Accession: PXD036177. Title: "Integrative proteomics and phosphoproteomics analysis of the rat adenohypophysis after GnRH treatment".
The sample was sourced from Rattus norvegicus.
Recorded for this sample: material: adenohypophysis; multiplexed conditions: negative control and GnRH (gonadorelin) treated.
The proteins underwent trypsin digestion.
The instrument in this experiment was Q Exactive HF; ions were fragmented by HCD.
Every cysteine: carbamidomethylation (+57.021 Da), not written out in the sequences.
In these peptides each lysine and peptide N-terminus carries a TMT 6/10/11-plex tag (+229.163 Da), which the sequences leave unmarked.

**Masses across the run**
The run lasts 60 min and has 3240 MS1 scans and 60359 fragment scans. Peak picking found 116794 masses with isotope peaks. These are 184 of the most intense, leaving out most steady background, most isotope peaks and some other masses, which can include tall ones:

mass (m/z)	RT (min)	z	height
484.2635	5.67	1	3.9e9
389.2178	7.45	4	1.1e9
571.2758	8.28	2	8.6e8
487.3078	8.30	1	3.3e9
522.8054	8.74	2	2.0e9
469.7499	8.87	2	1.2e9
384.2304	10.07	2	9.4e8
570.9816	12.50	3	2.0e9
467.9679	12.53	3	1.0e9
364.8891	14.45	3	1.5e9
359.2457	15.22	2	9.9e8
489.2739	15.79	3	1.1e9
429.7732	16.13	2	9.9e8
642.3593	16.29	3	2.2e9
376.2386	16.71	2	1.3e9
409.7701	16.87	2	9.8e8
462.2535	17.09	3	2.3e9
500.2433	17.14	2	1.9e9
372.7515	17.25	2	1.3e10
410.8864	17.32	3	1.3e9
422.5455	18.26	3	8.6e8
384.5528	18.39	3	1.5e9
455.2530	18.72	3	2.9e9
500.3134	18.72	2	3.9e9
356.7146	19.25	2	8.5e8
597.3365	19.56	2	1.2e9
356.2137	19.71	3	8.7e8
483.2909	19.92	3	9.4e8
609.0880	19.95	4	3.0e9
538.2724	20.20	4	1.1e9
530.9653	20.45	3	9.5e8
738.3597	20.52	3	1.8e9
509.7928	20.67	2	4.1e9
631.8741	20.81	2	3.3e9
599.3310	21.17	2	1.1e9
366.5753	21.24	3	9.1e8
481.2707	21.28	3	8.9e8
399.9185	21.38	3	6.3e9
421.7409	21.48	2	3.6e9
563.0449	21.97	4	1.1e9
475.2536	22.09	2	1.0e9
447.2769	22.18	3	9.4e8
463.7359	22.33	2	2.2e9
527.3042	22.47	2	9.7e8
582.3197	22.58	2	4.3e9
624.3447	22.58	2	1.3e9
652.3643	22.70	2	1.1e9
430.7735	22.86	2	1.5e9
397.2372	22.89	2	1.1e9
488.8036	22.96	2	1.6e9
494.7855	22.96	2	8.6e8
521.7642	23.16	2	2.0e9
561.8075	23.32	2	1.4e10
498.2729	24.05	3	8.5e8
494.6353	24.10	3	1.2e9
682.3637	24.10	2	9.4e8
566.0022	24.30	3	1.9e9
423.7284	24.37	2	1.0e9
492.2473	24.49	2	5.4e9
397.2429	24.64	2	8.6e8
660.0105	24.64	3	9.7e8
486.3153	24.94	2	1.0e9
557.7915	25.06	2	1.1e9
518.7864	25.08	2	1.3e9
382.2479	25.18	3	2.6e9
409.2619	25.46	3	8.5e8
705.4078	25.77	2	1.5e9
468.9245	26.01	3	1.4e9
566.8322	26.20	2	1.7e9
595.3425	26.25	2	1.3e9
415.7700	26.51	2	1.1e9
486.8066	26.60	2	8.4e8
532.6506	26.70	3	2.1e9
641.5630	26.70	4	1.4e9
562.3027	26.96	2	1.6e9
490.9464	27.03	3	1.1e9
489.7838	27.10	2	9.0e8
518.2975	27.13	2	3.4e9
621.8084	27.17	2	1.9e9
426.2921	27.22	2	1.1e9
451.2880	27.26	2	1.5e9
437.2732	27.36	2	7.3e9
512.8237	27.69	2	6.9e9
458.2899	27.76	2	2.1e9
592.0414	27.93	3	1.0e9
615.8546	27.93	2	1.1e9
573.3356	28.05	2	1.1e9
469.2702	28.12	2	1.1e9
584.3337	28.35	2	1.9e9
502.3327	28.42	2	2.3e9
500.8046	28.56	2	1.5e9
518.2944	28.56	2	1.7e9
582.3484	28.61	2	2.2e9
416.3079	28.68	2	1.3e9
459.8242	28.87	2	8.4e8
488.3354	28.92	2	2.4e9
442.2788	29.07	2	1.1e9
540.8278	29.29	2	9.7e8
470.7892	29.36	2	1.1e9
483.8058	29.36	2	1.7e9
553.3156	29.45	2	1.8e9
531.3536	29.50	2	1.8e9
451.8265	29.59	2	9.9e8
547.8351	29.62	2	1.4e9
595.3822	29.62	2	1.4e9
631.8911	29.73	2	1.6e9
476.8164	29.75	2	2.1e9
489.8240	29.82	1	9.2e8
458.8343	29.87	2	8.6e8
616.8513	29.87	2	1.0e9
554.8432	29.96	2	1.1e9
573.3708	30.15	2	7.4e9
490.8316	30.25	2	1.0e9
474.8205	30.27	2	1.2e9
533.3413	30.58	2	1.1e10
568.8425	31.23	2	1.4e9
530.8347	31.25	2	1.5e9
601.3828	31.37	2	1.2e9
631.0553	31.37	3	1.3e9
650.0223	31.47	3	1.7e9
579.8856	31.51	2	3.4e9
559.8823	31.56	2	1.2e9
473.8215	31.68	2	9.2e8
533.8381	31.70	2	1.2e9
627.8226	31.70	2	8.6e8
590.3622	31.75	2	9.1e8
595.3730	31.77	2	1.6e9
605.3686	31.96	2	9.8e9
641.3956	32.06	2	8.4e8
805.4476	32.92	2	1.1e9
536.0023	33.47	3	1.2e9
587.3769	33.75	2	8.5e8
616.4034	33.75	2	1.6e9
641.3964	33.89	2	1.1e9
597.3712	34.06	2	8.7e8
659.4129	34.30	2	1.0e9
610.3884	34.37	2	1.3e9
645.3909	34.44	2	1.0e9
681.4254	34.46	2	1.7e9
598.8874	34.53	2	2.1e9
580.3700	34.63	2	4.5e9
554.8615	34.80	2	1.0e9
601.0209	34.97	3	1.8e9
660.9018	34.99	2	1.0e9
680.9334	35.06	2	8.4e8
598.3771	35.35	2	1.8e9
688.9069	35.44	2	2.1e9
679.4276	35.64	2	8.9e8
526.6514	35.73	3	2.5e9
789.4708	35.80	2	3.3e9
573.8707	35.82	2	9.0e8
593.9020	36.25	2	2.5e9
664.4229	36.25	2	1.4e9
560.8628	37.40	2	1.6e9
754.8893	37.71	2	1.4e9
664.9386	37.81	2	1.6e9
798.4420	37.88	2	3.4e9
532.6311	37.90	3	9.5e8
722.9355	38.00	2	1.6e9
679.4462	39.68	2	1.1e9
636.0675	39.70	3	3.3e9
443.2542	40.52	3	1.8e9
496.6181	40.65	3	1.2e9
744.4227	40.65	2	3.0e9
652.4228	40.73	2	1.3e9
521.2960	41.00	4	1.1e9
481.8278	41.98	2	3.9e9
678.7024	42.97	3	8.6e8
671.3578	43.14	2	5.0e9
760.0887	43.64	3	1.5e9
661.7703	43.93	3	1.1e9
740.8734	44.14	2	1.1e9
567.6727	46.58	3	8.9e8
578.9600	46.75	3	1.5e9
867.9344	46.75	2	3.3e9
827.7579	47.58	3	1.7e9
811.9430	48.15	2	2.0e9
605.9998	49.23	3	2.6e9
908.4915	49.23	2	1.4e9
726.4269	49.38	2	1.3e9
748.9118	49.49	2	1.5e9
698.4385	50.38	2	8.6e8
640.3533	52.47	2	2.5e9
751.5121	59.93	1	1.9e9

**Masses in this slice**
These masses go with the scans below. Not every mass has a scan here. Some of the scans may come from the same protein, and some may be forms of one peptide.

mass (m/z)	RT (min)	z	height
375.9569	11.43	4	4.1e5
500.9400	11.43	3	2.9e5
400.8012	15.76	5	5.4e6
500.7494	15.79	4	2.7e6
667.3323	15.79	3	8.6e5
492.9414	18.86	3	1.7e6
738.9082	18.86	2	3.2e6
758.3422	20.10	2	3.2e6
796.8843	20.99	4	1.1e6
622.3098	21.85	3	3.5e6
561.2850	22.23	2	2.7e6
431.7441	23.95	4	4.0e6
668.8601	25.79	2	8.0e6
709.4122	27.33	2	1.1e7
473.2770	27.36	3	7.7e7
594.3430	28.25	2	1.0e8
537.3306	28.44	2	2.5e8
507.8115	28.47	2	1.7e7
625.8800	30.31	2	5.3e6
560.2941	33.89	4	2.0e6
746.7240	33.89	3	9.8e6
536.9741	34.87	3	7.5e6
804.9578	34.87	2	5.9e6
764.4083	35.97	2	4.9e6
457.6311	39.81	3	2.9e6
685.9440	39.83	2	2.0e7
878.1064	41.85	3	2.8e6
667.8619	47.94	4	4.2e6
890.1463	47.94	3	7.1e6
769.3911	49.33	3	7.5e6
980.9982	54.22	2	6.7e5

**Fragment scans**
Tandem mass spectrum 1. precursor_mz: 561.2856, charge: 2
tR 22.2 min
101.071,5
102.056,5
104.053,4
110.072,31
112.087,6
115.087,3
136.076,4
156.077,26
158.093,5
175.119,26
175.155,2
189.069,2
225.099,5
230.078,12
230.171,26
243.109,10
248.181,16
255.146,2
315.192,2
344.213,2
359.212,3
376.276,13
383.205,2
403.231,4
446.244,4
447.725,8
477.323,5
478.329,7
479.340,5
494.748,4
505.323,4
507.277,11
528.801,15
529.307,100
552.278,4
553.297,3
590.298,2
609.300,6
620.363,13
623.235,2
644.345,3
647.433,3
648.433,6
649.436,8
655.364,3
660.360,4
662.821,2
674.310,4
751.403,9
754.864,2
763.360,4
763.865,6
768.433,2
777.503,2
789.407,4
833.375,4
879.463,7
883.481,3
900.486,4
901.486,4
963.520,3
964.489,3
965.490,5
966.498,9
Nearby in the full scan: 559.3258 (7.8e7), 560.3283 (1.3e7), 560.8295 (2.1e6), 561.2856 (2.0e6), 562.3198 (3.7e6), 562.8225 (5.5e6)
Labelled peaks: 101.071 = immonium Q; 104.053 = immonium M; 110.072 = immonium H; 136.076 = immonium Y; 156.077 = y(1); 225.099 = y(2)-H2O; 230.171 = cleaved tag; 243.109 = y(2); 344.213 = b(1); 507.277 = b(2); 552.278 = precursor-H2O^2; 620.363 = b(3); 751.403 = b(4); 879.463 = b(5); 966.498 = b(6)
Proposed peptide: NYIMQSH
Certainty: very high
From: ATP-dependent RNA helicase SUPV3L1, mitochondrial (Supv3l1, Q5EBA1)

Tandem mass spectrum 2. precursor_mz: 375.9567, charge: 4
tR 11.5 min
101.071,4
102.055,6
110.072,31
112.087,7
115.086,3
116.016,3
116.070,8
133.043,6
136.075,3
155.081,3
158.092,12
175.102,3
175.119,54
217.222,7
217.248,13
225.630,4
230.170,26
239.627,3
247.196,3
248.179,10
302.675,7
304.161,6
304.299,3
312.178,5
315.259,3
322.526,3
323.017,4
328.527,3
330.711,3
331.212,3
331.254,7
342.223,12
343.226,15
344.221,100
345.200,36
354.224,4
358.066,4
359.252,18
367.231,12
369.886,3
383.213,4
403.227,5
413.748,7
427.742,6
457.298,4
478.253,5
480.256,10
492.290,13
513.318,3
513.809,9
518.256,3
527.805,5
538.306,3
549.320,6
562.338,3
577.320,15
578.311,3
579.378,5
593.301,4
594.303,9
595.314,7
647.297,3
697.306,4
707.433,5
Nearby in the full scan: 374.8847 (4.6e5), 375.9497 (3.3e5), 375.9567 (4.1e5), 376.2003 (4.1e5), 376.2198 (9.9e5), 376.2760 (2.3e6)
Labelled peaks: 101.071 = immonium Q; 110.072 = immonium H; 112.087 = immonium R-NH3; 133.043 = immonium C(cam); 158.092 = y(1)-NH3; 175.119 = y(1); 230.170 = cleaved tag; 312.178 = y(2); 354.224 = b(4)^2; 367.231 = b(1); 383.213 = y(3); 579.378 = b(3); 595.314 = b(9)^2; 707.433 = b(4)
Proposed peptide: HIVQPGCPAHR
Certainty: high
From: Dephospho-CoA kinase domain-containing protein (Dcakd, Q6AY55)

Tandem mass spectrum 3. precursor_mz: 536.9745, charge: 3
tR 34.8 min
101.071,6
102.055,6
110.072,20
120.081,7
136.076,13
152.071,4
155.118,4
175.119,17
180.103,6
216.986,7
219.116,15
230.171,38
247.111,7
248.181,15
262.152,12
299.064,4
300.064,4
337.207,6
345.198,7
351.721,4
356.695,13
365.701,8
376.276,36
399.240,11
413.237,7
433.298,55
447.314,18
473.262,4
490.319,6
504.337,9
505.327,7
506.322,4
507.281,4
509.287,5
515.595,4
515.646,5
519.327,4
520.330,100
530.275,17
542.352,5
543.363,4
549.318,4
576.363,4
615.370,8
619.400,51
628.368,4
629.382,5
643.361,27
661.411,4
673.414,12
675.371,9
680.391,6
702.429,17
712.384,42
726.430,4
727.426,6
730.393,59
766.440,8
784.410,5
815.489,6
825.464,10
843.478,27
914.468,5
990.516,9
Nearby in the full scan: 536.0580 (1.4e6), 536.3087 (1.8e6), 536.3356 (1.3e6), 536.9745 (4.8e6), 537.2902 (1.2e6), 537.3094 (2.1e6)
Labelled peaks: 101.071 = immonium Q; 219.116 = int. M[Oxidation]V-CO; 230.171 = cleaved tag; 247.111 = int. M[Oxidation]V; 345.198 = b(1); 376.276 = y(1); 433.298 = y(2); 473.262 = b(2); 520.330 = y(3); 530.275 = b(3); 615.370 = a(4); 619.400 = y(4); 643.361 = b(4); 712.384 = b(5)-H2O; 730.393 = b(5); 766.440 = y(5); 815.489 = a(6); 825.464 = b(6)-H2O; 843.478 = b(6); 990.516 = b(7)
Proposed peptide: DQGLSIM[Oxidation]VSGK
Certainty: very high
From: Vigilin (Hdlbp, Q9Z1A6)

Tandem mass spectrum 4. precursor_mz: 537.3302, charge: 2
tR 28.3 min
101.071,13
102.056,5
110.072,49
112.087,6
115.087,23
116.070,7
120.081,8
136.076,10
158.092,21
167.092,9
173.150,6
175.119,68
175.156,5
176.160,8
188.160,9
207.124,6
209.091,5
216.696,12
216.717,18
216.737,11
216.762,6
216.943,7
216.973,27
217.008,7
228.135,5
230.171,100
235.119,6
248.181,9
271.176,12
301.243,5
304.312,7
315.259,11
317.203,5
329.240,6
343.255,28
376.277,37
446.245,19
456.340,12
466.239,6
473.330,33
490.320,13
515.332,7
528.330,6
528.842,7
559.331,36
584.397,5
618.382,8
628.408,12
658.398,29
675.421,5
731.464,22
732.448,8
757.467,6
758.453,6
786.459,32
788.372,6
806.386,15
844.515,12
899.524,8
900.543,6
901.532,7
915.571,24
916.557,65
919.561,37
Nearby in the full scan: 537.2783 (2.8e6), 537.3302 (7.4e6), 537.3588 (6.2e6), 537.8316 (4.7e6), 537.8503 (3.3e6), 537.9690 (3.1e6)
Labelled peaks: 101.071 = immonium Q; 102.056 = immonium E; 112.087 = immonium R-NH3; 158.092 = y(1)-NH3; 175.119 = y(1); 230.171 = cleaved tag; 271.176 = y(2)-NH3; 317.203 = b(1); 446.245 = b(2); 515.332 = y(4); 528.330 = precursor-H2O^2; 559.331 = b(3); 628.408 = y(5); 658.398 = b(4); 757.467 = y(6); 786.459 = b(5)
Proposed peptide: SEIVQLR
Certainty: very high
From: Vigilin (Hdlbp, Q9Z1A6)

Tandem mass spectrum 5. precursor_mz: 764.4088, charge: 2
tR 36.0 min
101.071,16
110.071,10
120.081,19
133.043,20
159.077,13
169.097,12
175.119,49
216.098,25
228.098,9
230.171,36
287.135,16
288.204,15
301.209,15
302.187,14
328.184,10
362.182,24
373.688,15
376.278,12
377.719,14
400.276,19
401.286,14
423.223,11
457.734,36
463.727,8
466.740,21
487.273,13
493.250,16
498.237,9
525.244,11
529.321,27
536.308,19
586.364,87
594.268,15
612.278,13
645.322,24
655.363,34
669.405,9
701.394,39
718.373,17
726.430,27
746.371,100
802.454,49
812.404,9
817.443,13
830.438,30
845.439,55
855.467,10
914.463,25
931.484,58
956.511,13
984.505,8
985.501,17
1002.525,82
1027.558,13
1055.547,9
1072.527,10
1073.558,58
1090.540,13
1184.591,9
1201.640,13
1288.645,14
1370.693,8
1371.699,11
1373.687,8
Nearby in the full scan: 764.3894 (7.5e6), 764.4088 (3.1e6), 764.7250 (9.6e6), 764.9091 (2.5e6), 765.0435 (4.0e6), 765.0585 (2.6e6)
Labelled peaks: 120.081 = immonium F; 133.043 = immonium C(cam); 230.171 = cleaved tag; 301.209 = b(1); 376.278 = y(1); 536.308 = y(2)
Proposed peptide: ACAVVFDCK
Certainty: very low
Other contenders: ACAVVDFCK [very low]; TQHNGMNNIIR picked at isotope +1 [very low]
From: GTP-binding protein (Rem1, A6KHP5), if the peptide is right
Further peaks fit a co-eluting peptide: AVEGCVSASQAATEDGQLLR [z=3] - 175.119 = y(1); 288.204 = y(2); 400.276 = b(2); 401.286 = y(3); 529.321 = b(3); 586.364 = y(5); 701.394 = y(6); 746.371 = b(5); 830.438 = y(7); 845.439 = b(6); 931.484 = y(8); 1002.525 = y(9); 1073.558 = y(10); 1090.540 = b(9); 1288.645 = y(12)

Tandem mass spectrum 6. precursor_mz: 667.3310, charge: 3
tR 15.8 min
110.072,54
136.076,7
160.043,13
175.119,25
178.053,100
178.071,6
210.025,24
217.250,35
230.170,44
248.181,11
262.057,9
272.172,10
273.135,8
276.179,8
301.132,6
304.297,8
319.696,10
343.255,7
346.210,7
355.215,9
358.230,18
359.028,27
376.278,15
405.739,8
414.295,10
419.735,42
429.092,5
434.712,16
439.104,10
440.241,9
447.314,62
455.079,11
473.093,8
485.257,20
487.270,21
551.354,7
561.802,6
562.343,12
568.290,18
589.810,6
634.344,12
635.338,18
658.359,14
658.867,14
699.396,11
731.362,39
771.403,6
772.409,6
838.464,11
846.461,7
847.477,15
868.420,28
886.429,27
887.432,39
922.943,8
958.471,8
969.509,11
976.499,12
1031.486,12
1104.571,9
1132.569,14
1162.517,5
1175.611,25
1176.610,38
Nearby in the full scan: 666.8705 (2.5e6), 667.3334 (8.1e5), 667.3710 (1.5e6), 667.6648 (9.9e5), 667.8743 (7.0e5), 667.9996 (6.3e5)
Labelled peaks: 110.072 = immonium H; 136.076 = immonium Y; 175.119 = y(1); 230.170 = cleaved tag; 276.179 = b(3)^2; 319.696 = b(4)^2; 343.255 = b(1); 346.210 = b(5)-H2O^2; 355.215 = b(5)^2; 414.295 = b(2); 419.735 = b(6)^2; 434.712 = y(6)^2; 440.241 = y(3); 485.257 = b(7)^2; 551.354 = b(3); 568.290 = y(4); 731.362 = y(5); 838.464 = b(6); 868.420 = y(6); 969.509 = b(7); 1031.486 = y(7); 1104.571 = a(8); 1132.569 = b(8); 1162.517 = y(8)
Proposed peptide: LAHSAEMYHYQHQR
Certainty: very high
From: Neural proliferation differentiation and control protein 1 (Npdc1, F7EWX9)
Further peaks fit a co-eluting peptide: QEFHDAK [z=2] - 376.278 = y(1); 447.314 = y(2); 487.270 = b(2); 562.343 = y(3); 634.344 = b(3); 699.396 = y(4); 771.403 = b(4); 886.429 = b(5)

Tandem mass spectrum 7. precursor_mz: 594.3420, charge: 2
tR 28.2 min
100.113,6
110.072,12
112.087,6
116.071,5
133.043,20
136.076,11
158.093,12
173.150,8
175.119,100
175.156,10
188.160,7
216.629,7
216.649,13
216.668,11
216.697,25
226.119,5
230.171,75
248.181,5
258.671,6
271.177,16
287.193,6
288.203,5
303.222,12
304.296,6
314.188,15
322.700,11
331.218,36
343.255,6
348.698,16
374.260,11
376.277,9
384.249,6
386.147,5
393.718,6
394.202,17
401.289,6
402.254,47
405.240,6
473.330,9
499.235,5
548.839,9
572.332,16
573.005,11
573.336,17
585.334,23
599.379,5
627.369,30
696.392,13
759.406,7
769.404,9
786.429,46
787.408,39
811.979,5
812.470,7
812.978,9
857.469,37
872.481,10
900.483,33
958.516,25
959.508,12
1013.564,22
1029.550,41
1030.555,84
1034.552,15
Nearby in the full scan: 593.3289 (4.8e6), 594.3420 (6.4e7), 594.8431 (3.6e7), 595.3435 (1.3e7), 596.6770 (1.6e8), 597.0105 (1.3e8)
Labelled peaks: 112.087 = immonium R-NH3; 133.043 = immonium C(cam); 158.093 = y(1)-NH3; 175.119 = y(1); 226.119 = int. PQ; 230.171 = cleaved tag; 271.177 = y(2)-NH3; 288.203 = y(2); 303.222 = a(1); 331.218 = b(1); 374.260 = a(2); 384.249 = b(2)-H2O; 386.147 = int. PQC; 393.718 = y(6)^2; 401.289 = y(3); 402.254 = b(2); 499.235 = int. PQCL; 585.334 = precursor-H2O^2; 627.369 = b(4); 759.406 = a(5); 769.404 = y(6)-NH3; 786.429 = y(6); 787.408 = b(5); 857.469 = y(7); 900.483 = b(6); 1013.564 = b(7)
Proposed peptide: TAPQCLLR
Certainty: very high
From: Ubiquitin-conjugating enzyme E2 Z (Ube2z, Q3B7D1)

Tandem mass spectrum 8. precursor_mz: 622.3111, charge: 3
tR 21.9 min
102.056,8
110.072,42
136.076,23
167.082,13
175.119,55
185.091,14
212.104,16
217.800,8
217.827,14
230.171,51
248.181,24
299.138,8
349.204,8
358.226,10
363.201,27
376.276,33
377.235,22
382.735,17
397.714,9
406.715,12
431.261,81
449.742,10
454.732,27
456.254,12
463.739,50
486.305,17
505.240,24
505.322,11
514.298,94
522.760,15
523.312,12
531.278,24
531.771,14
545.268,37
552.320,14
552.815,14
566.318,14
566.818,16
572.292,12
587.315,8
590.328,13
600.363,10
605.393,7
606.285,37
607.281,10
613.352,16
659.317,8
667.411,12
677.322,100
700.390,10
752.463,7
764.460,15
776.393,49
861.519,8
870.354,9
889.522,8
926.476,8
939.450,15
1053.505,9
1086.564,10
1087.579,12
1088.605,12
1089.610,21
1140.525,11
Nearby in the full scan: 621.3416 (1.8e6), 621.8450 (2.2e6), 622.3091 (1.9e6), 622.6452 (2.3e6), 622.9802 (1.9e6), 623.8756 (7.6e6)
Labelled peaks: 110.072 = immonium H; 136.076 = immonium Y; 175.119 = y(1); 212.104 = int. PN; 230.171 = cleaved tag; 299.138 = int. PNS; 363.201 = b(4)^2; 377.235 = b(1); 397.714 = b(5)-H2O^2; 406.715 = b(5)^2; 454.732 = b(6)-H2O^2; 463.739 = b(6)^2; 486.305 = a(2); 505.240 = y(5); 514.298 = b(2); 545.268 = b(7)^2; 606.285 = y(6); 659.317 = y(7)-H2O; 677.322 = y(7); 776.393 = y(8); 926.476 = b(6); 939.450 = y(9); 1053.505 = y(10); 1140.525 = y(11)
Proposed peptide: FHPNSNYVATGSADR
Certainty: very high
From: Transcription initiation factor TFIID subunit 5 (Taf5, A6JHP4)

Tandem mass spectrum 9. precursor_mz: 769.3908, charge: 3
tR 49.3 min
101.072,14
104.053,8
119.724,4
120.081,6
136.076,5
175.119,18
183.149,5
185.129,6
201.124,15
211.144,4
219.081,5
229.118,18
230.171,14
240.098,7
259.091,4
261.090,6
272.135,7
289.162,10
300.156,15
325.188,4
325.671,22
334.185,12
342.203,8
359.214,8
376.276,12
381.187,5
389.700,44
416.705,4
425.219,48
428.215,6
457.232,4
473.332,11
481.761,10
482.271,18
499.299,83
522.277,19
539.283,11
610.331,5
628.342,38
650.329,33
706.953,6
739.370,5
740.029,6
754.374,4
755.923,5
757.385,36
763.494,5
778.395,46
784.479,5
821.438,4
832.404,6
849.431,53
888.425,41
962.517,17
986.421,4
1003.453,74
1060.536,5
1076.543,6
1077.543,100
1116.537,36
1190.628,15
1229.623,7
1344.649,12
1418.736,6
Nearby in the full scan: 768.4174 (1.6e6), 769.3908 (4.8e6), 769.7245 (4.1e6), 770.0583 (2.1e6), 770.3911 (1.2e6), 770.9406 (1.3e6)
Labelled peaks: 101.072 = immonium Q; 104.053 = immonium M; 136.076 = immonium Y; 175.119 = y(1); 183.149 = int. PI-CO; 185.129 = int. AL; 201.124 = int. LD-CO; 211.144 = int. PI; 229.118 = int. LD; 230.171 = cleaved tag; 259.091 = int. EE; 261.090 = int. ME; 272.135 = y(2)-NH3; 289.162 = y(2); 300.156 = int. ALD; 325.188 = int. PIN; 342.203 = int. LDI; 359.214 = b(1); 428.215 = int. QALD; 457.232 = int. DILD; 482.271 = y(4)-NH3; 499.299 = y(4); 522.277 = b(2); 610.331 = y(5)-H2O; 628.342 = y(5); 739.370 = y(6)-H2O; 757.385 = y(6); 778.395 = b(4); 821.438 = a(5); 832.404 = b(5)-NH3; 849.431 = b(5); 888.425 = y(7); 962.517 = b(6); 986.421 = y(8)-NH3; 1003.453 = y(8); 1077.543 = b(7); 1116.537 = y(9); 1190.628 = b(8); 1229.623 = y(10); 1344.649 = y(11); 1418.736 = b(10)
Proposed peptide: EYQQALDILDMEEPINR
Certainty: very high
From: CDC16 cell division cycle 16 homolog (S. cerevisiae) (Cdc16, Q4V884)

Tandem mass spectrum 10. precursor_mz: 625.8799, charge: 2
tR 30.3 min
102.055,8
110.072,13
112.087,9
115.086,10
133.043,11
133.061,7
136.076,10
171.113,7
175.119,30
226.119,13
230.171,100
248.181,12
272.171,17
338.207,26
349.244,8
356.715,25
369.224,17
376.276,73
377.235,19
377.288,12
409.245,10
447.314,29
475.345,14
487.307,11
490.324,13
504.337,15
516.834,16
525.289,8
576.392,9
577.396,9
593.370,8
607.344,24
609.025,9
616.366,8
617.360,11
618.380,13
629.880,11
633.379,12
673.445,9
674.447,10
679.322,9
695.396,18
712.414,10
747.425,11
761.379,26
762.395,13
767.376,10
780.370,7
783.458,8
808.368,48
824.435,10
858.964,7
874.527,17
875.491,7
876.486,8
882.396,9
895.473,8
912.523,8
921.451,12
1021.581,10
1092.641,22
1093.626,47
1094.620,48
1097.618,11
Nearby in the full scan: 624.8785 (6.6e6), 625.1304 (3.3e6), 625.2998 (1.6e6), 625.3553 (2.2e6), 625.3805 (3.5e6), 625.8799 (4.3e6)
Labelled peaks: -
Proposed peptide: not identified
Several fragments fit a peptide of similar m/z: DNYGELADCCAK [z=3] - 376.276 = y(1); 447.314 = y(2); 607.344 = y(3); 679.322 = b(4); 767.376 = y(4); 808.368 = b(5); 882.396 = y(5); 921.451 = b(6)

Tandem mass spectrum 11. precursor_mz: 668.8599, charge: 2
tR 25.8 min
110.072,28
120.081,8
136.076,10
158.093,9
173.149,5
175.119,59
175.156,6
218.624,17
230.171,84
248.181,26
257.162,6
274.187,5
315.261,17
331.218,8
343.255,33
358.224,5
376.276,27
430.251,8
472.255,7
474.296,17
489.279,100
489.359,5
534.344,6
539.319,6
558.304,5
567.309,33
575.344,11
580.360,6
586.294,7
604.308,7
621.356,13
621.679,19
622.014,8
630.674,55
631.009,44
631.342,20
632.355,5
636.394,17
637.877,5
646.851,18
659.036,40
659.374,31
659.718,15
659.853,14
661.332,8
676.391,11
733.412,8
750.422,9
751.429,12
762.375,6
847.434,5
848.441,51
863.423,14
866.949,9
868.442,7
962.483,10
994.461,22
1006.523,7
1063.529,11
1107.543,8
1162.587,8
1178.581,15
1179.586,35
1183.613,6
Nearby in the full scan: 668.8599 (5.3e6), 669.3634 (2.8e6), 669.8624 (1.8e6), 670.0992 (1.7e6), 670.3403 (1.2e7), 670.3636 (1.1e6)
Labelled peaks: 158.093 = y(1)-NH3; 175.119 = y(1); 230.171 = cleaved tag; 257.162 = y(2)-NH3; 274.187 = y(2); 315.261 = a(1); 343.255 = b(1); 472.255 = y(4)-NH3; 474.296 = b(2); 489.279 = y(4); 575.344 = b(3); 586.294 = y(5)-H2O; 604.308 = y(5); 659.853 = precursor-H2O^2; 661.332 = y(6); 676.391 = b(4); 733.412 = b(5); 762.375 = y(7); 848.441 = b(6); 863.423 = y(8); 962.483 = b(7); 994.461 = y(9); 1063.529 = b(8)
Proposed peptide: LMTTGN[Deamidated]NTVR
Certainty: very high
From: Ubiquitin-conjugating enzyme E2 Z (Ube2z, Q3B7D1)

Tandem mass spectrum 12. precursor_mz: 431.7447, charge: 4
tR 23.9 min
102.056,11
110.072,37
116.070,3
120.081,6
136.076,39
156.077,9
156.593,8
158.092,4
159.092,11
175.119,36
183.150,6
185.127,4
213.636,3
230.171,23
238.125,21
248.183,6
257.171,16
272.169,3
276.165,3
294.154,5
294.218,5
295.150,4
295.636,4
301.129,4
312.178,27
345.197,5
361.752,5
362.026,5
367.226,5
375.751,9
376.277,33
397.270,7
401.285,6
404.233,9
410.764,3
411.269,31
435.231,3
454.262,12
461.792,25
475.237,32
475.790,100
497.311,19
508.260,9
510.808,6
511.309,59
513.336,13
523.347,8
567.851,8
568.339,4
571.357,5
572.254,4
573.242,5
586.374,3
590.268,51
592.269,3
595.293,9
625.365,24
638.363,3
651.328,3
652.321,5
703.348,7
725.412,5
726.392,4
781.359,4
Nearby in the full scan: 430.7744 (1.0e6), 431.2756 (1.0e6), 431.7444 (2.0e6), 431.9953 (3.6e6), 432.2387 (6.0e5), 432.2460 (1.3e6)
Labelled peaks: 102.056 = immonium E; 110.072 = immonium H; 136.076 = immonium Y; 156.593 = y(2)^2; 158.092 = y(1)-NH3; 175.119 = y(1); 185.127 = int. AL; 230.171 = cleaved tag; 238.125 = y(3)^2; 294.218 = b(1)^2; 295.150 = y(2)-NH3; 295.636 = y(4)^2; 301.129 = int. YH; 312.178 = y(2); 375.751 = b(2)^2; 411.269 = b(3)^2; 475.237 = y(3); 475.790 = b(4)^2; 511.309 = b(5)^2; 567.851 = b(6)^2; 572.254 = y(4)-H2O; 573.242 = y(4)-NH3; 590.268 = y(4); 625.365 = b(7)^2; 703.348 = y(5)
Proposed peptide: KYAEALDYHR
Certainty: very high
From: CDC16 cell division cycle 16 homolog (S. cerevisiae) (Cdc16, Q4V884)

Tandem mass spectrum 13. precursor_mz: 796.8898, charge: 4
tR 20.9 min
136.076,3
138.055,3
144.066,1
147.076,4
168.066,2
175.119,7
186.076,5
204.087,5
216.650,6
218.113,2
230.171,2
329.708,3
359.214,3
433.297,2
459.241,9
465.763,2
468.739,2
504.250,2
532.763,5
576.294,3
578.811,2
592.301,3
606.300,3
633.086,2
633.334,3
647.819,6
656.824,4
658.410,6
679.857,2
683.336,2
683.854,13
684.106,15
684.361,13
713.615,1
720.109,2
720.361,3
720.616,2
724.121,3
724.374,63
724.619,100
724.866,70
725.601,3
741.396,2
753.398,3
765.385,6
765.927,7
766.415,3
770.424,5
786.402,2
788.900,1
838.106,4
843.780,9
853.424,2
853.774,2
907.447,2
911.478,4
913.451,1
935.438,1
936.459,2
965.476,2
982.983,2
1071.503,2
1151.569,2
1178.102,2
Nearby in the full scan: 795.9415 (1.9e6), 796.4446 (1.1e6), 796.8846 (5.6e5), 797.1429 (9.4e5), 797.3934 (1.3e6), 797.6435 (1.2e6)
Labelled peaks: 136.076 = immonium Y; 230.171 = cleaved tag; 329.708 = y(4)^2; 433.297 = y(2); 576.294 = b(8)^2; 658.410 = y(4); 1151.569 = b(8)
Proposed peptide: QSHQGQQQPYNQSQYSSYGTPQGK
Certainty: very low
From: Interleukin enhancer-binding factor 3 (Ilf3, Q9JIL3), if the peptide is right

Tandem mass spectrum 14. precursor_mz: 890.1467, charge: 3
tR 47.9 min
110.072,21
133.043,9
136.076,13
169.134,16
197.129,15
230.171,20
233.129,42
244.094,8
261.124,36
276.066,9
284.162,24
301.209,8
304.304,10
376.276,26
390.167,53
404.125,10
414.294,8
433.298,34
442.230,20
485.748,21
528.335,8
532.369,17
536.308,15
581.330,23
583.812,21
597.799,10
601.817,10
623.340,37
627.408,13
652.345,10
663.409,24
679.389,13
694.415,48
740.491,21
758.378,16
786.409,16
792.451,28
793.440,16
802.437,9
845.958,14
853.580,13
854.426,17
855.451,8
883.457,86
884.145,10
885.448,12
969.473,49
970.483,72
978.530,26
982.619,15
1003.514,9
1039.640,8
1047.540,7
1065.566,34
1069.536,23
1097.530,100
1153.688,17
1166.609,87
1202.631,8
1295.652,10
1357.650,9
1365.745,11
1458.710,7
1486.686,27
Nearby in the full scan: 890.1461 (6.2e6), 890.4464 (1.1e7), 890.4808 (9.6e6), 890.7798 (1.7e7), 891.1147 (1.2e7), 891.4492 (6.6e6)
Labelled peaks: 110.072 = immonium H; 230.171 = cleaved tag; 301.209 = b(1); 376.276 = y(1); 414.294 = b(2); 433.298 = y(2); 528.335 = b(3); 532.369 = y(3); 601.817 = y(8)^2; 627.408 = b(4); 652.345 = y(9)^2; 663.409 = y(4); 740.491 = b(5); 758.378 = y(11)^2; 792.451 = y(5); 793.440 = b(13)-H2O^2; 802.437 = b(13)^2; 845.958 = b(14)^2; 853.580 = b(6); 884.145 = precursor-H2O^3; 978.530 = y(6); 982.619 = b(7); 1003.514 = b(16)^2; 1039.640 = b(8); 1047.540 = y(7)-H2O; 1065.566 = y(7); 1153.688 = b(9); 1202.631 = y(8); 1365.745 = b(11)
Proposed peptide: AINVLLEGNPDTHSWEMVGK
Certainty: very high
From: Ubiquitin associated protein 2-like (Ubap2l, A0A8I5ZUK2)

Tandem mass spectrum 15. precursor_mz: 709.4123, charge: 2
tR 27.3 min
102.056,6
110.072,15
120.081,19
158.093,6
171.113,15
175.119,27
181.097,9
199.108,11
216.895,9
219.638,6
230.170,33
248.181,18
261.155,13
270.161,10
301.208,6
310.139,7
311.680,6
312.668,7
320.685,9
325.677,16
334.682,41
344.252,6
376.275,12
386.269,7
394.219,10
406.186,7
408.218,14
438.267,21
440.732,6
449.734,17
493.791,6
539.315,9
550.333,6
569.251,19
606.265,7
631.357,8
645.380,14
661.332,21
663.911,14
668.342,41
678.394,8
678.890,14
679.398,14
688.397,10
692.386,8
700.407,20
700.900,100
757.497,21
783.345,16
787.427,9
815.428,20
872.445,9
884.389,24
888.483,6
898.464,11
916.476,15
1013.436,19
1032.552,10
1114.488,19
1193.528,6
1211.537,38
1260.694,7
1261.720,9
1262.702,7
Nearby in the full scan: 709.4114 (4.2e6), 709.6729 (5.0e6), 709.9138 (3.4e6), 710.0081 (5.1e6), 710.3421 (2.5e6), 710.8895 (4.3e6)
Labelled peaks: 158.093 = y(1)-NH3; 175.119 = y(1); 230.170 = cleaved tag; 386.269 = b(1); 493.791 = b(6)^2; 550.333 = b(7)^2; 661.332 = b(3); 700.407 = precursor-H2O^2; 700.900 = precursor-NH3^2; 757.497 = y(7); 1032.552 = y(9)
Proposed peptide: RCDIIVISGR
Certainty: very high
From: Vigilin (Hdlbp, Q9Z1A6)

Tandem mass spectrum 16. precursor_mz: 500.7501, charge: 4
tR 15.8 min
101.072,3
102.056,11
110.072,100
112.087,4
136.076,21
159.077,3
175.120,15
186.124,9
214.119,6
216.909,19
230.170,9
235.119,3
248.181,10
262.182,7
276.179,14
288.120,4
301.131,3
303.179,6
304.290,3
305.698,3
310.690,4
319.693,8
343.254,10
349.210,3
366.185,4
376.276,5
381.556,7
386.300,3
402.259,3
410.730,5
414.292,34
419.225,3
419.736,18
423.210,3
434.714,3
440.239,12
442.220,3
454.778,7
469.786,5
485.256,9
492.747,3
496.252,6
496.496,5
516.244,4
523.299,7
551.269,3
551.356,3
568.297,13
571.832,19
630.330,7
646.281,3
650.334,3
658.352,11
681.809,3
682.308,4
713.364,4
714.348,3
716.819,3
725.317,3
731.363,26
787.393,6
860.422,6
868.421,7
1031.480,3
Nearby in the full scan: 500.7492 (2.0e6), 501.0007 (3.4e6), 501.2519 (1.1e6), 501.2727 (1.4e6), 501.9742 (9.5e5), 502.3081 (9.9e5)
Same neutral mass as scan 6, at another charge and at about the same time. The peaks in common include scan 6's b(7)^2, y(1), y(3), y(4), y(5), y(6), y(6)^2 and y(7).
Labelled peaks: 101.072 = immonium Q; 102.056 = immonium E; 110.072 = immonium H; 112.087 = immonium R-NH3; 136.076 = immonium Y; 159.077 = int. SA; 175.120 = y(1); 230.170 = cleaved tag; 276.179 = b(3)^2; 288.120 = int. SAE; 301.131 = int. YH; 303.179 = y(2); 310.690 = b(4)-H2O^2; 319.693 = b(4)^2; 343.254 = b(1); 366.185 = y(5)^2; 386.300 = a(2); 410.730 = b(6)-H2O^2; 414.292 = b(2); 419.736 = b(6)^2; 423.210 = y(3)-NH3; 434.714 = y(6)^2; 440.239 = y(3); 485.256 = b(7)^2; 496.252 = precursor-H2O^4; 496.496 = precursor-NH3^4; 516.244 = y(7)^2; 551.269 = y(4)-NH3; 551.356 = b(3); 568.297 = y(4); 646.281 = y(9)^2; 681.809 = y(10)^2; 682.308 = y(10)^2+i; 716.819 = y(11)-NH3^2; 725.317 = y(11)^2; 731.363 = y(5); 868.421 = y(6); 1031.480 = y(7)
Proposed peptide: LAHSAEMYHYQHQR
Certainty: very high
From: Neural proliferation differentiation and control protein 1 (Npdc1, F7EWX9)

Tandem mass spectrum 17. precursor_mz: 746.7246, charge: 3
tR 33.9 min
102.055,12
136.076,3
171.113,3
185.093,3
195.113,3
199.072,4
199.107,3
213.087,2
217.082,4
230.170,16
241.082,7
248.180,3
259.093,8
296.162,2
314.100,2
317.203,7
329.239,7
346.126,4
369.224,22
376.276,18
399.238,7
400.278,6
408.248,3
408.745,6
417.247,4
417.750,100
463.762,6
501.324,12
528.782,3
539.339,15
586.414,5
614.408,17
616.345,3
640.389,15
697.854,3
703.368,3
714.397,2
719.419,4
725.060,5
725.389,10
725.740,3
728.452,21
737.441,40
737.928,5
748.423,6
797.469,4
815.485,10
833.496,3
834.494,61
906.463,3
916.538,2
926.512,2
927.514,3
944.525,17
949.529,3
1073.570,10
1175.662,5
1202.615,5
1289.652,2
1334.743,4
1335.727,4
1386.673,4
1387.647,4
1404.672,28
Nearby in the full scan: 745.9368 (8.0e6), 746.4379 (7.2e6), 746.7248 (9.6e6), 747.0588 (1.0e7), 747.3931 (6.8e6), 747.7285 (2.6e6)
Labelled peaks: 102.055 = immonium E; 136.076 = immonium Y; 171.113 = int. PT-CO; 185.093 = int. DP-CO; 195.113 = int. PP; 199.072 = int. SE-H2O; 199.107 = int. PT; 213.087 = int. DP; 217.082 = int. SE; 230.170 = cleaved tag; 241.082 = int. EE-H2O; 259.093 = int. EE; 296.162 = int. PPT; 329.239 = b(1); 346.126 = int. SEE; 369.224 = y(4)^2; 376.276 = y(1); 400.278 = b(2); 408.745 = y(5)-H2O^2; 417.750 = y(5)^2; 501.324 = b(3); 539.339 = y(2); 586.414 = a(4); 614.408 = b(4); 640.389 = y(3); 728.452 = b(5); 737.441 = y(4); 797.469 = b(6)-H2O; 815.485 = b(6); 834.494 = y(5); 916.538 = a(7); 926.512 = b(7)-H2O; 944.525 = b(7); 949.529 = y(6); 1073.570 = b(8); 1202.615 = b(9); 1289.652 = b(10); 1386.673 = b(11)-H2O; 1387.647 = b(11)-NH3; 1404.672 = b(11)
Proposed peptide: VATLNSEEESDPPTYK
Certainty: very high
From: Vigilin (Hdlbp, Q9Z1A6)

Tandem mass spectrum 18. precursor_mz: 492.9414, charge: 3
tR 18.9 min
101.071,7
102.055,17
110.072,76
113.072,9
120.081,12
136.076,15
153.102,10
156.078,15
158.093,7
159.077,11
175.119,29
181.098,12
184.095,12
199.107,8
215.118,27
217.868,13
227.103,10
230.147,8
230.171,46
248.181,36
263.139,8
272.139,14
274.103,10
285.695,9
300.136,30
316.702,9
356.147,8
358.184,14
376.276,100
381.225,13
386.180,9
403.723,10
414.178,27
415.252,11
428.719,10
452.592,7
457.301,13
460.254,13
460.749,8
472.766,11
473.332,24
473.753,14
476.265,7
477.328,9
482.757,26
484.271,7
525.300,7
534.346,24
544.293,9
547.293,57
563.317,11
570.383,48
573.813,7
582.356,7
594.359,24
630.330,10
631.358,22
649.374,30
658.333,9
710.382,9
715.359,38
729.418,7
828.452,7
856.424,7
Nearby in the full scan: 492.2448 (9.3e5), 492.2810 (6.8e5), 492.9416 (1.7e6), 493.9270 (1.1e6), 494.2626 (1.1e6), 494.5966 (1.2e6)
Labelled peaks: 101.071 = immonium Q; 102.055 = immonium E; 230.171 = cleaved tag; 274.103 = int. DGT; 376.276 = y(1); 415.252 = b(2); 477.328 = y(2); 534.346 = y(3); 544.293 = b(3); 631.358 = y(4)-H2O; 649.374 = y(4); 658.333 = b(4); 715.359 = b(5)
Proposed peptide: GQENGLDGTK
Certainty: very high
From: Ubiquitin associated protein 2-like (Ubap2l, A0A8I5ZUK2)

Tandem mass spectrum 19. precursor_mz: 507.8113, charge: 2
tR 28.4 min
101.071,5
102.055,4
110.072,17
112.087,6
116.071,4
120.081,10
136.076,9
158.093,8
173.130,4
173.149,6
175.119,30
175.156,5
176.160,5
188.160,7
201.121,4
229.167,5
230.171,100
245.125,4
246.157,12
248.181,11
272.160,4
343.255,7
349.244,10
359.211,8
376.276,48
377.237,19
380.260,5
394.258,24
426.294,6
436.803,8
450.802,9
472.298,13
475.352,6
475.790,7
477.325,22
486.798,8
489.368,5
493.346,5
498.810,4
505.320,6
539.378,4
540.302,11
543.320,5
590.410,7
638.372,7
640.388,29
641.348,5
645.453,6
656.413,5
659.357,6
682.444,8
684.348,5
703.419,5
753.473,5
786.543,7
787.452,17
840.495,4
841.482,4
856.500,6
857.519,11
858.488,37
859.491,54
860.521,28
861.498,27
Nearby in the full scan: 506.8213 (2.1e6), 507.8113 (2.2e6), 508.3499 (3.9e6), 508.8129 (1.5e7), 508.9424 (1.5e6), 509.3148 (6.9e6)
Labelled peaks: 102.055 = immonium E; 112.087 = immonium R-NH3; 158.093 = y(1)-NH3; 175.119 = y(1); 230.171 = cleaved tag; 245.125 = y(2)-NH3; 359.211 = b(1); 472.298 = b(2); 498.810 = precursor-H2O^2; 543.320 = y(5); 656.413 = y(6); 682.444 = b(4); 753.473 = b(5); 840.495 = b(6)
Proposed peptide: ELPLASR
Certainty: high
From: ATP-dependent RNA helicase SUPV3L1, mitochondrial (Supv3l1, Q5EBA1)

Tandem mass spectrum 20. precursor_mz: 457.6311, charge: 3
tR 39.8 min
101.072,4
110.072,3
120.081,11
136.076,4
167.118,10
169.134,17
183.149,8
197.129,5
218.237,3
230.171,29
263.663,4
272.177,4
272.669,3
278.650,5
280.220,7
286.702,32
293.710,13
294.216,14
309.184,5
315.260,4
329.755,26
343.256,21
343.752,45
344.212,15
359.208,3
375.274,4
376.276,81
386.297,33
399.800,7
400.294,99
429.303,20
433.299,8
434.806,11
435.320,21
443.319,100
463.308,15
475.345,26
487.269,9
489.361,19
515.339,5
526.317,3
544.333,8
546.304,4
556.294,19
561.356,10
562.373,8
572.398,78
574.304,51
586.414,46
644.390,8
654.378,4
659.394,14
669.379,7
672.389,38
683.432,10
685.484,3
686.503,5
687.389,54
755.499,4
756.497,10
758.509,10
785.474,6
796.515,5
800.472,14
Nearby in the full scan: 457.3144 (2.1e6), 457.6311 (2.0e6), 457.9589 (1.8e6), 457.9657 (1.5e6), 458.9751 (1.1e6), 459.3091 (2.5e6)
Labelled peaks: 101.072 = immonium Q; 230.171 = cleaved tag; 293.710 = y(3)^2; 315.260 = a(1); 343.256 = b(1); 376.276 = y(1); 429.303 = a(2); 489.361 = y(2); 526.317 = b(3)-H2O; 544.333 = b(3); 586.414 = y(3); 644.390 = a(4); 654.378 = b(4)-H2O; 672.389 = b(4); 785.474 = b(5)
Proposed peptide: INSQLPLK
Certainty: very high
From: Dephospho-CoA kinase domain-containing protein (Dcakd, Q6AY55)

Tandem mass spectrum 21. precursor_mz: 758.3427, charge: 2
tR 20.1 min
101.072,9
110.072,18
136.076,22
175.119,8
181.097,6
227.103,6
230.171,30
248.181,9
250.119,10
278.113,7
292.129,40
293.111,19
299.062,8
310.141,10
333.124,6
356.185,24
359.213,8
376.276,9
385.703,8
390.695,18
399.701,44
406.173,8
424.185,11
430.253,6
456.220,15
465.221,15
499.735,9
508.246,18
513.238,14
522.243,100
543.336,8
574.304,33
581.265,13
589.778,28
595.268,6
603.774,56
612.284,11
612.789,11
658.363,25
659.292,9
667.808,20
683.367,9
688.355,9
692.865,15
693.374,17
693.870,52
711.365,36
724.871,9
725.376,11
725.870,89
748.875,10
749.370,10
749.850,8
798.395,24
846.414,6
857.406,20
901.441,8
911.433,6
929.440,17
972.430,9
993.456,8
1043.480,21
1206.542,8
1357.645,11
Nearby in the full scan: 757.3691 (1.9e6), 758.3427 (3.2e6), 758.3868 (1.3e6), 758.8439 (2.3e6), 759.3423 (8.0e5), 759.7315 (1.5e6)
Labelled peaks: 101.072 = immonium Q; 110.072 = immonium H; 136.076 = immonium Y; 230.171 = cleaved tag; 250.119 = int. NY-CO; 278.113 = int. NY; 292.129 = y(2)-H2O; 293.111 = y(2)-NH3; 310.141 = y(2); 333.124 = int. SMN; 390.695 = b(5)-H2O^2; 399.701 = b(5)^2; 406.173 = int. NYQ; 456.220 = b(6)-H2O^2; 465.221 = b(6)^2; 513.238 = b(7)-H2O^2; 522.243 = b(7)^2; 574.304 = b(3); 595.268 = b(8)-NH3^2; 603.774 = b(8)^2; 659.292 = b(9)-NH3^2; 667.808 = b(9)^2; 683.367 = a(4); 711.365 = b(4); 798.395 = b(5); 901.441 = a(6); 911.433 = b(6)-H2O; 929.440 = b(6); 1043.480 = b(7); 1206.542 = b(8)
Proposed peptide: NTEHSMNYQY
Certainty: very high
From: Interleukin enhancer-binding factor 3 (Ilf3, Q9JIL3)

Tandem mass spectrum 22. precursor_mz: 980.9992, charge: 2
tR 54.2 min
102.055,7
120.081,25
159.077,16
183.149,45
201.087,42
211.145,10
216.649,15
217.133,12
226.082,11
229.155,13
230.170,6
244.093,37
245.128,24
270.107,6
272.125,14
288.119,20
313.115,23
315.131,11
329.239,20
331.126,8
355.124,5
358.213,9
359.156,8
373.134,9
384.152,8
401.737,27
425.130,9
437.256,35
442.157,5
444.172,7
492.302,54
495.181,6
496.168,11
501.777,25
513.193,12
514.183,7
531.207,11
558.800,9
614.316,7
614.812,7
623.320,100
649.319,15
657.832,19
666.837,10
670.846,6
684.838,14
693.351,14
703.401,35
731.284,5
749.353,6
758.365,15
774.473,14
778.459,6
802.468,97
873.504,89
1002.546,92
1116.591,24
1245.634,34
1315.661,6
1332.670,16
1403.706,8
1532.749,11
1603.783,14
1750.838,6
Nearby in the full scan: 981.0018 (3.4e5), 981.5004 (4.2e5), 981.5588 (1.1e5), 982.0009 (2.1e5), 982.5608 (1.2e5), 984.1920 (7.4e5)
Labelled peaks: -
Proposed peptide: no confident match

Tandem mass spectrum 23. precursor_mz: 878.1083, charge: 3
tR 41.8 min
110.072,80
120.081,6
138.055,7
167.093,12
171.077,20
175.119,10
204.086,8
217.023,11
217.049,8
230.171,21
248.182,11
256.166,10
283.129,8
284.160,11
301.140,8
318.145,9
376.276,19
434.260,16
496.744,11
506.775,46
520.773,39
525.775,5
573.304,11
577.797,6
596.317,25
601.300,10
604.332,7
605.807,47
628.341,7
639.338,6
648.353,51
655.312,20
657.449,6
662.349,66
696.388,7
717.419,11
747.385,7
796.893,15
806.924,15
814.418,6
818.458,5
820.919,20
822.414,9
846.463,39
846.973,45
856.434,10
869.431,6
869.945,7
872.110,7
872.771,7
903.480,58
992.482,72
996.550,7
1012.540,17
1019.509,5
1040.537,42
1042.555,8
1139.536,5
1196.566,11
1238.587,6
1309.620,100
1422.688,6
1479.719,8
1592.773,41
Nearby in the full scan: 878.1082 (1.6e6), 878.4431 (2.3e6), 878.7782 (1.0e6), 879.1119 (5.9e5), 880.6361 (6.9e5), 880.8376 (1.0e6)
Labelled peaks: 110.072 = immonium H; 120.081 = immonium F; 171.077 = int. P[Oxidation]G; 175.119 = y(1); 230.171 = cleaved tag; 284.160 = int. P[Oxidation]GL; 318.145 = int. FP[Oxidation]G; 434.260 = b(2); 496.744 = y(10)^2; 520.773 = b(8)^2; 596.317 = y(6); 601.300 = int. P[Oxidation]GLP[Oxidation]GF; 604.332 = b(4); 605.807 = b(10)^2; 655.312 = y(13)^2; 662.349 = b(11)^2; 717.419 = b(5); 747.385 = b(13)^2; 796.893 = y(16)^2; 818.458 = a(6); 820.919 = b(14)^2; 822.414 = y(8); 846.463 = b(6); 872.110 = precursor-H2O^3; 903.480 = b(7); 992.482 = y(10); 1012.540 = a(8); 1040.537 = b(8); 1196.566 = y(12); 1309.620 = y(13); 1479.719 = y(15); 1592.773 = y(16)
Proposed peptide: GFP[Oxidation]GLEGHP[Oxidation]GLP[Oxidation]GFP[Oxidation]GPEGPP[Oxidation]GPR
Certainty: moderate
From: Collagen type IV alpha 5 chain (Col4a5, A0ABK0LJB9), if the peptide is right

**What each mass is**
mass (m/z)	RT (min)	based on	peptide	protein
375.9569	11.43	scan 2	HIVQPGCPAHR	Dcakd
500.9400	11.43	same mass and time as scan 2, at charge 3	HIVQPGCPAHR	Dcakd
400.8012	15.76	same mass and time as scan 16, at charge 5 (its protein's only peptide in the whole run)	LAHSAEMYHYQHQR	Npdc1 (rests on one peptide)
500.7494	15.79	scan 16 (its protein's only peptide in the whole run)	LAHSAEMYHYQHQR	Npdc1 (rests on one peptide)
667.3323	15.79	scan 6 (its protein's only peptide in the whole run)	LAHSAEMYHYQHQR	Npdc1 (rests on one peptide)
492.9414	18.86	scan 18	GQENGLDGTK	Ubap2l
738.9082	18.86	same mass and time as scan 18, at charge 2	GQENGLDGTK	Ubap2l
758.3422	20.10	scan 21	NTEHSMNYQY	Ilf3
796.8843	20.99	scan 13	QSHQGQQQPYNQSQYSSYGTPQGK (only a guess)	Ilf3, if the peptide is right
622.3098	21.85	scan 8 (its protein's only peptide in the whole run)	FHPNSNYVATGSADR	Taf5 (rests on one peptide)
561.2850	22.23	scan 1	NYIMQSH	Supv3l1
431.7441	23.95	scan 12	KYAEALDYHR	Cdc16
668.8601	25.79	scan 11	LMTTGN[Deamidated]NTVR	Ube2z
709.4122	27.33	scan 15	RCDIIVISGR	Hdlbp
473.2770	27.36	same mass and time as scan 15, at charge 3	RCDIIVISGR	Hdlbp
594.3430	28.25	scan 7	TAPQCLLR	Ube2z
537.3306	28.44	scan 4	SEIVQLR	Hdlbp
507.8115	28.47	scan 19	ELPLASR	Supv3l1
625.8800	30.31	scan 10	unlabelled	-
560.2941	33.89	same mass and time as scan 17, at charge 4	VATLNSEEESDPPTYK	Hdlbp
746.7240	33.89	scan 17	VATLNSEEESDPPTYK	Hdlbp
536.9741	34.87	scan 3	DQGLSIM[Oxidation]VSGK	Hdlbp
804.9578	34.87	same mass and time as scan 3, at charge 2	DQGLSIM[Oxidation]VSGK	Hdlbp
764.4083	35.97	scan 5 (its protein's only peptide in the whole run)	ACAVVFDCK (only a guess)	Rem1, if the peptide is right (rests on one peptide)
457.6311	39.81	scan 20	INSQLPLK	Dcakd
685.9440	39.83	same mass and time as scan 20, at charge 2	INSQLPLK	Dcakd
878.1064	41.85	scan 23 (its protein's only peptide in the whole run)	GFP[Oxidation]GLEGHP[Oxidation]GLP[Oxidation]GFP[Oxidation]GPEGPP[Oxidation]GPR (uncertain)	Col4a5, if the peptide is right (rests on one peptide)
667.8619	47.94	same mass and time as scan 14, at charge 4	AINVLLEGNPDTHSWEMVGK	Ubap2l
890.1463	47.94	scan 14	AINVLLEGNPDTHSWEMVGK	Ubap2l
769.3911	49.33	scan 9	EYQQALDILDMEEPINR	Cdc16
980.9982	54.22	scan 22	unlabelled	-

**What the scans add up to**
- Scans 1 and 19: 2 peptides of ATP-dependent RNA helicase SUPV3L1, mitochondrial (Supv3l1, Q5EBA1). These scans cover residues 129-135 and 727-733 of its 776 residues.
- Scans 2 and 20: 2 peptides of Dephospho-CoA kinase domain-containing protein (Dcakd, Q6AY55). These scans cover residues 37-47 and 159-166 of its 240 residues.
- Scans 3, 4, 15 and 17: 4 peptides of Vigilin (Hdlbp, Q9Z1A6). These scans cover residues 26-41, 122-132, 551-557 and 947-956 of its 1268 residues.
- Scans 7 and 11: 2 peptides of Ubiquitin-conjugating enzyme E2 Z (Ube2z, Q3B7D1). These scans cover residues 98-105 and 169-178 of its 356 residues.
- Scans 9 and 12: 2 peptides of CDC16 cell division cycle 16 homolog (S. cerevisiae) (Cdc16, Q4V884). These scans cover residues 85-101 and 460-469 of its 620 residues.
- Scans 14 and 18: 2 peptides of Ubiquitin associated protein 2-like (Ubap2l, A0A8I5ZUK2). These scans cover residues 82-101 and 163-172 of its 1123 residues.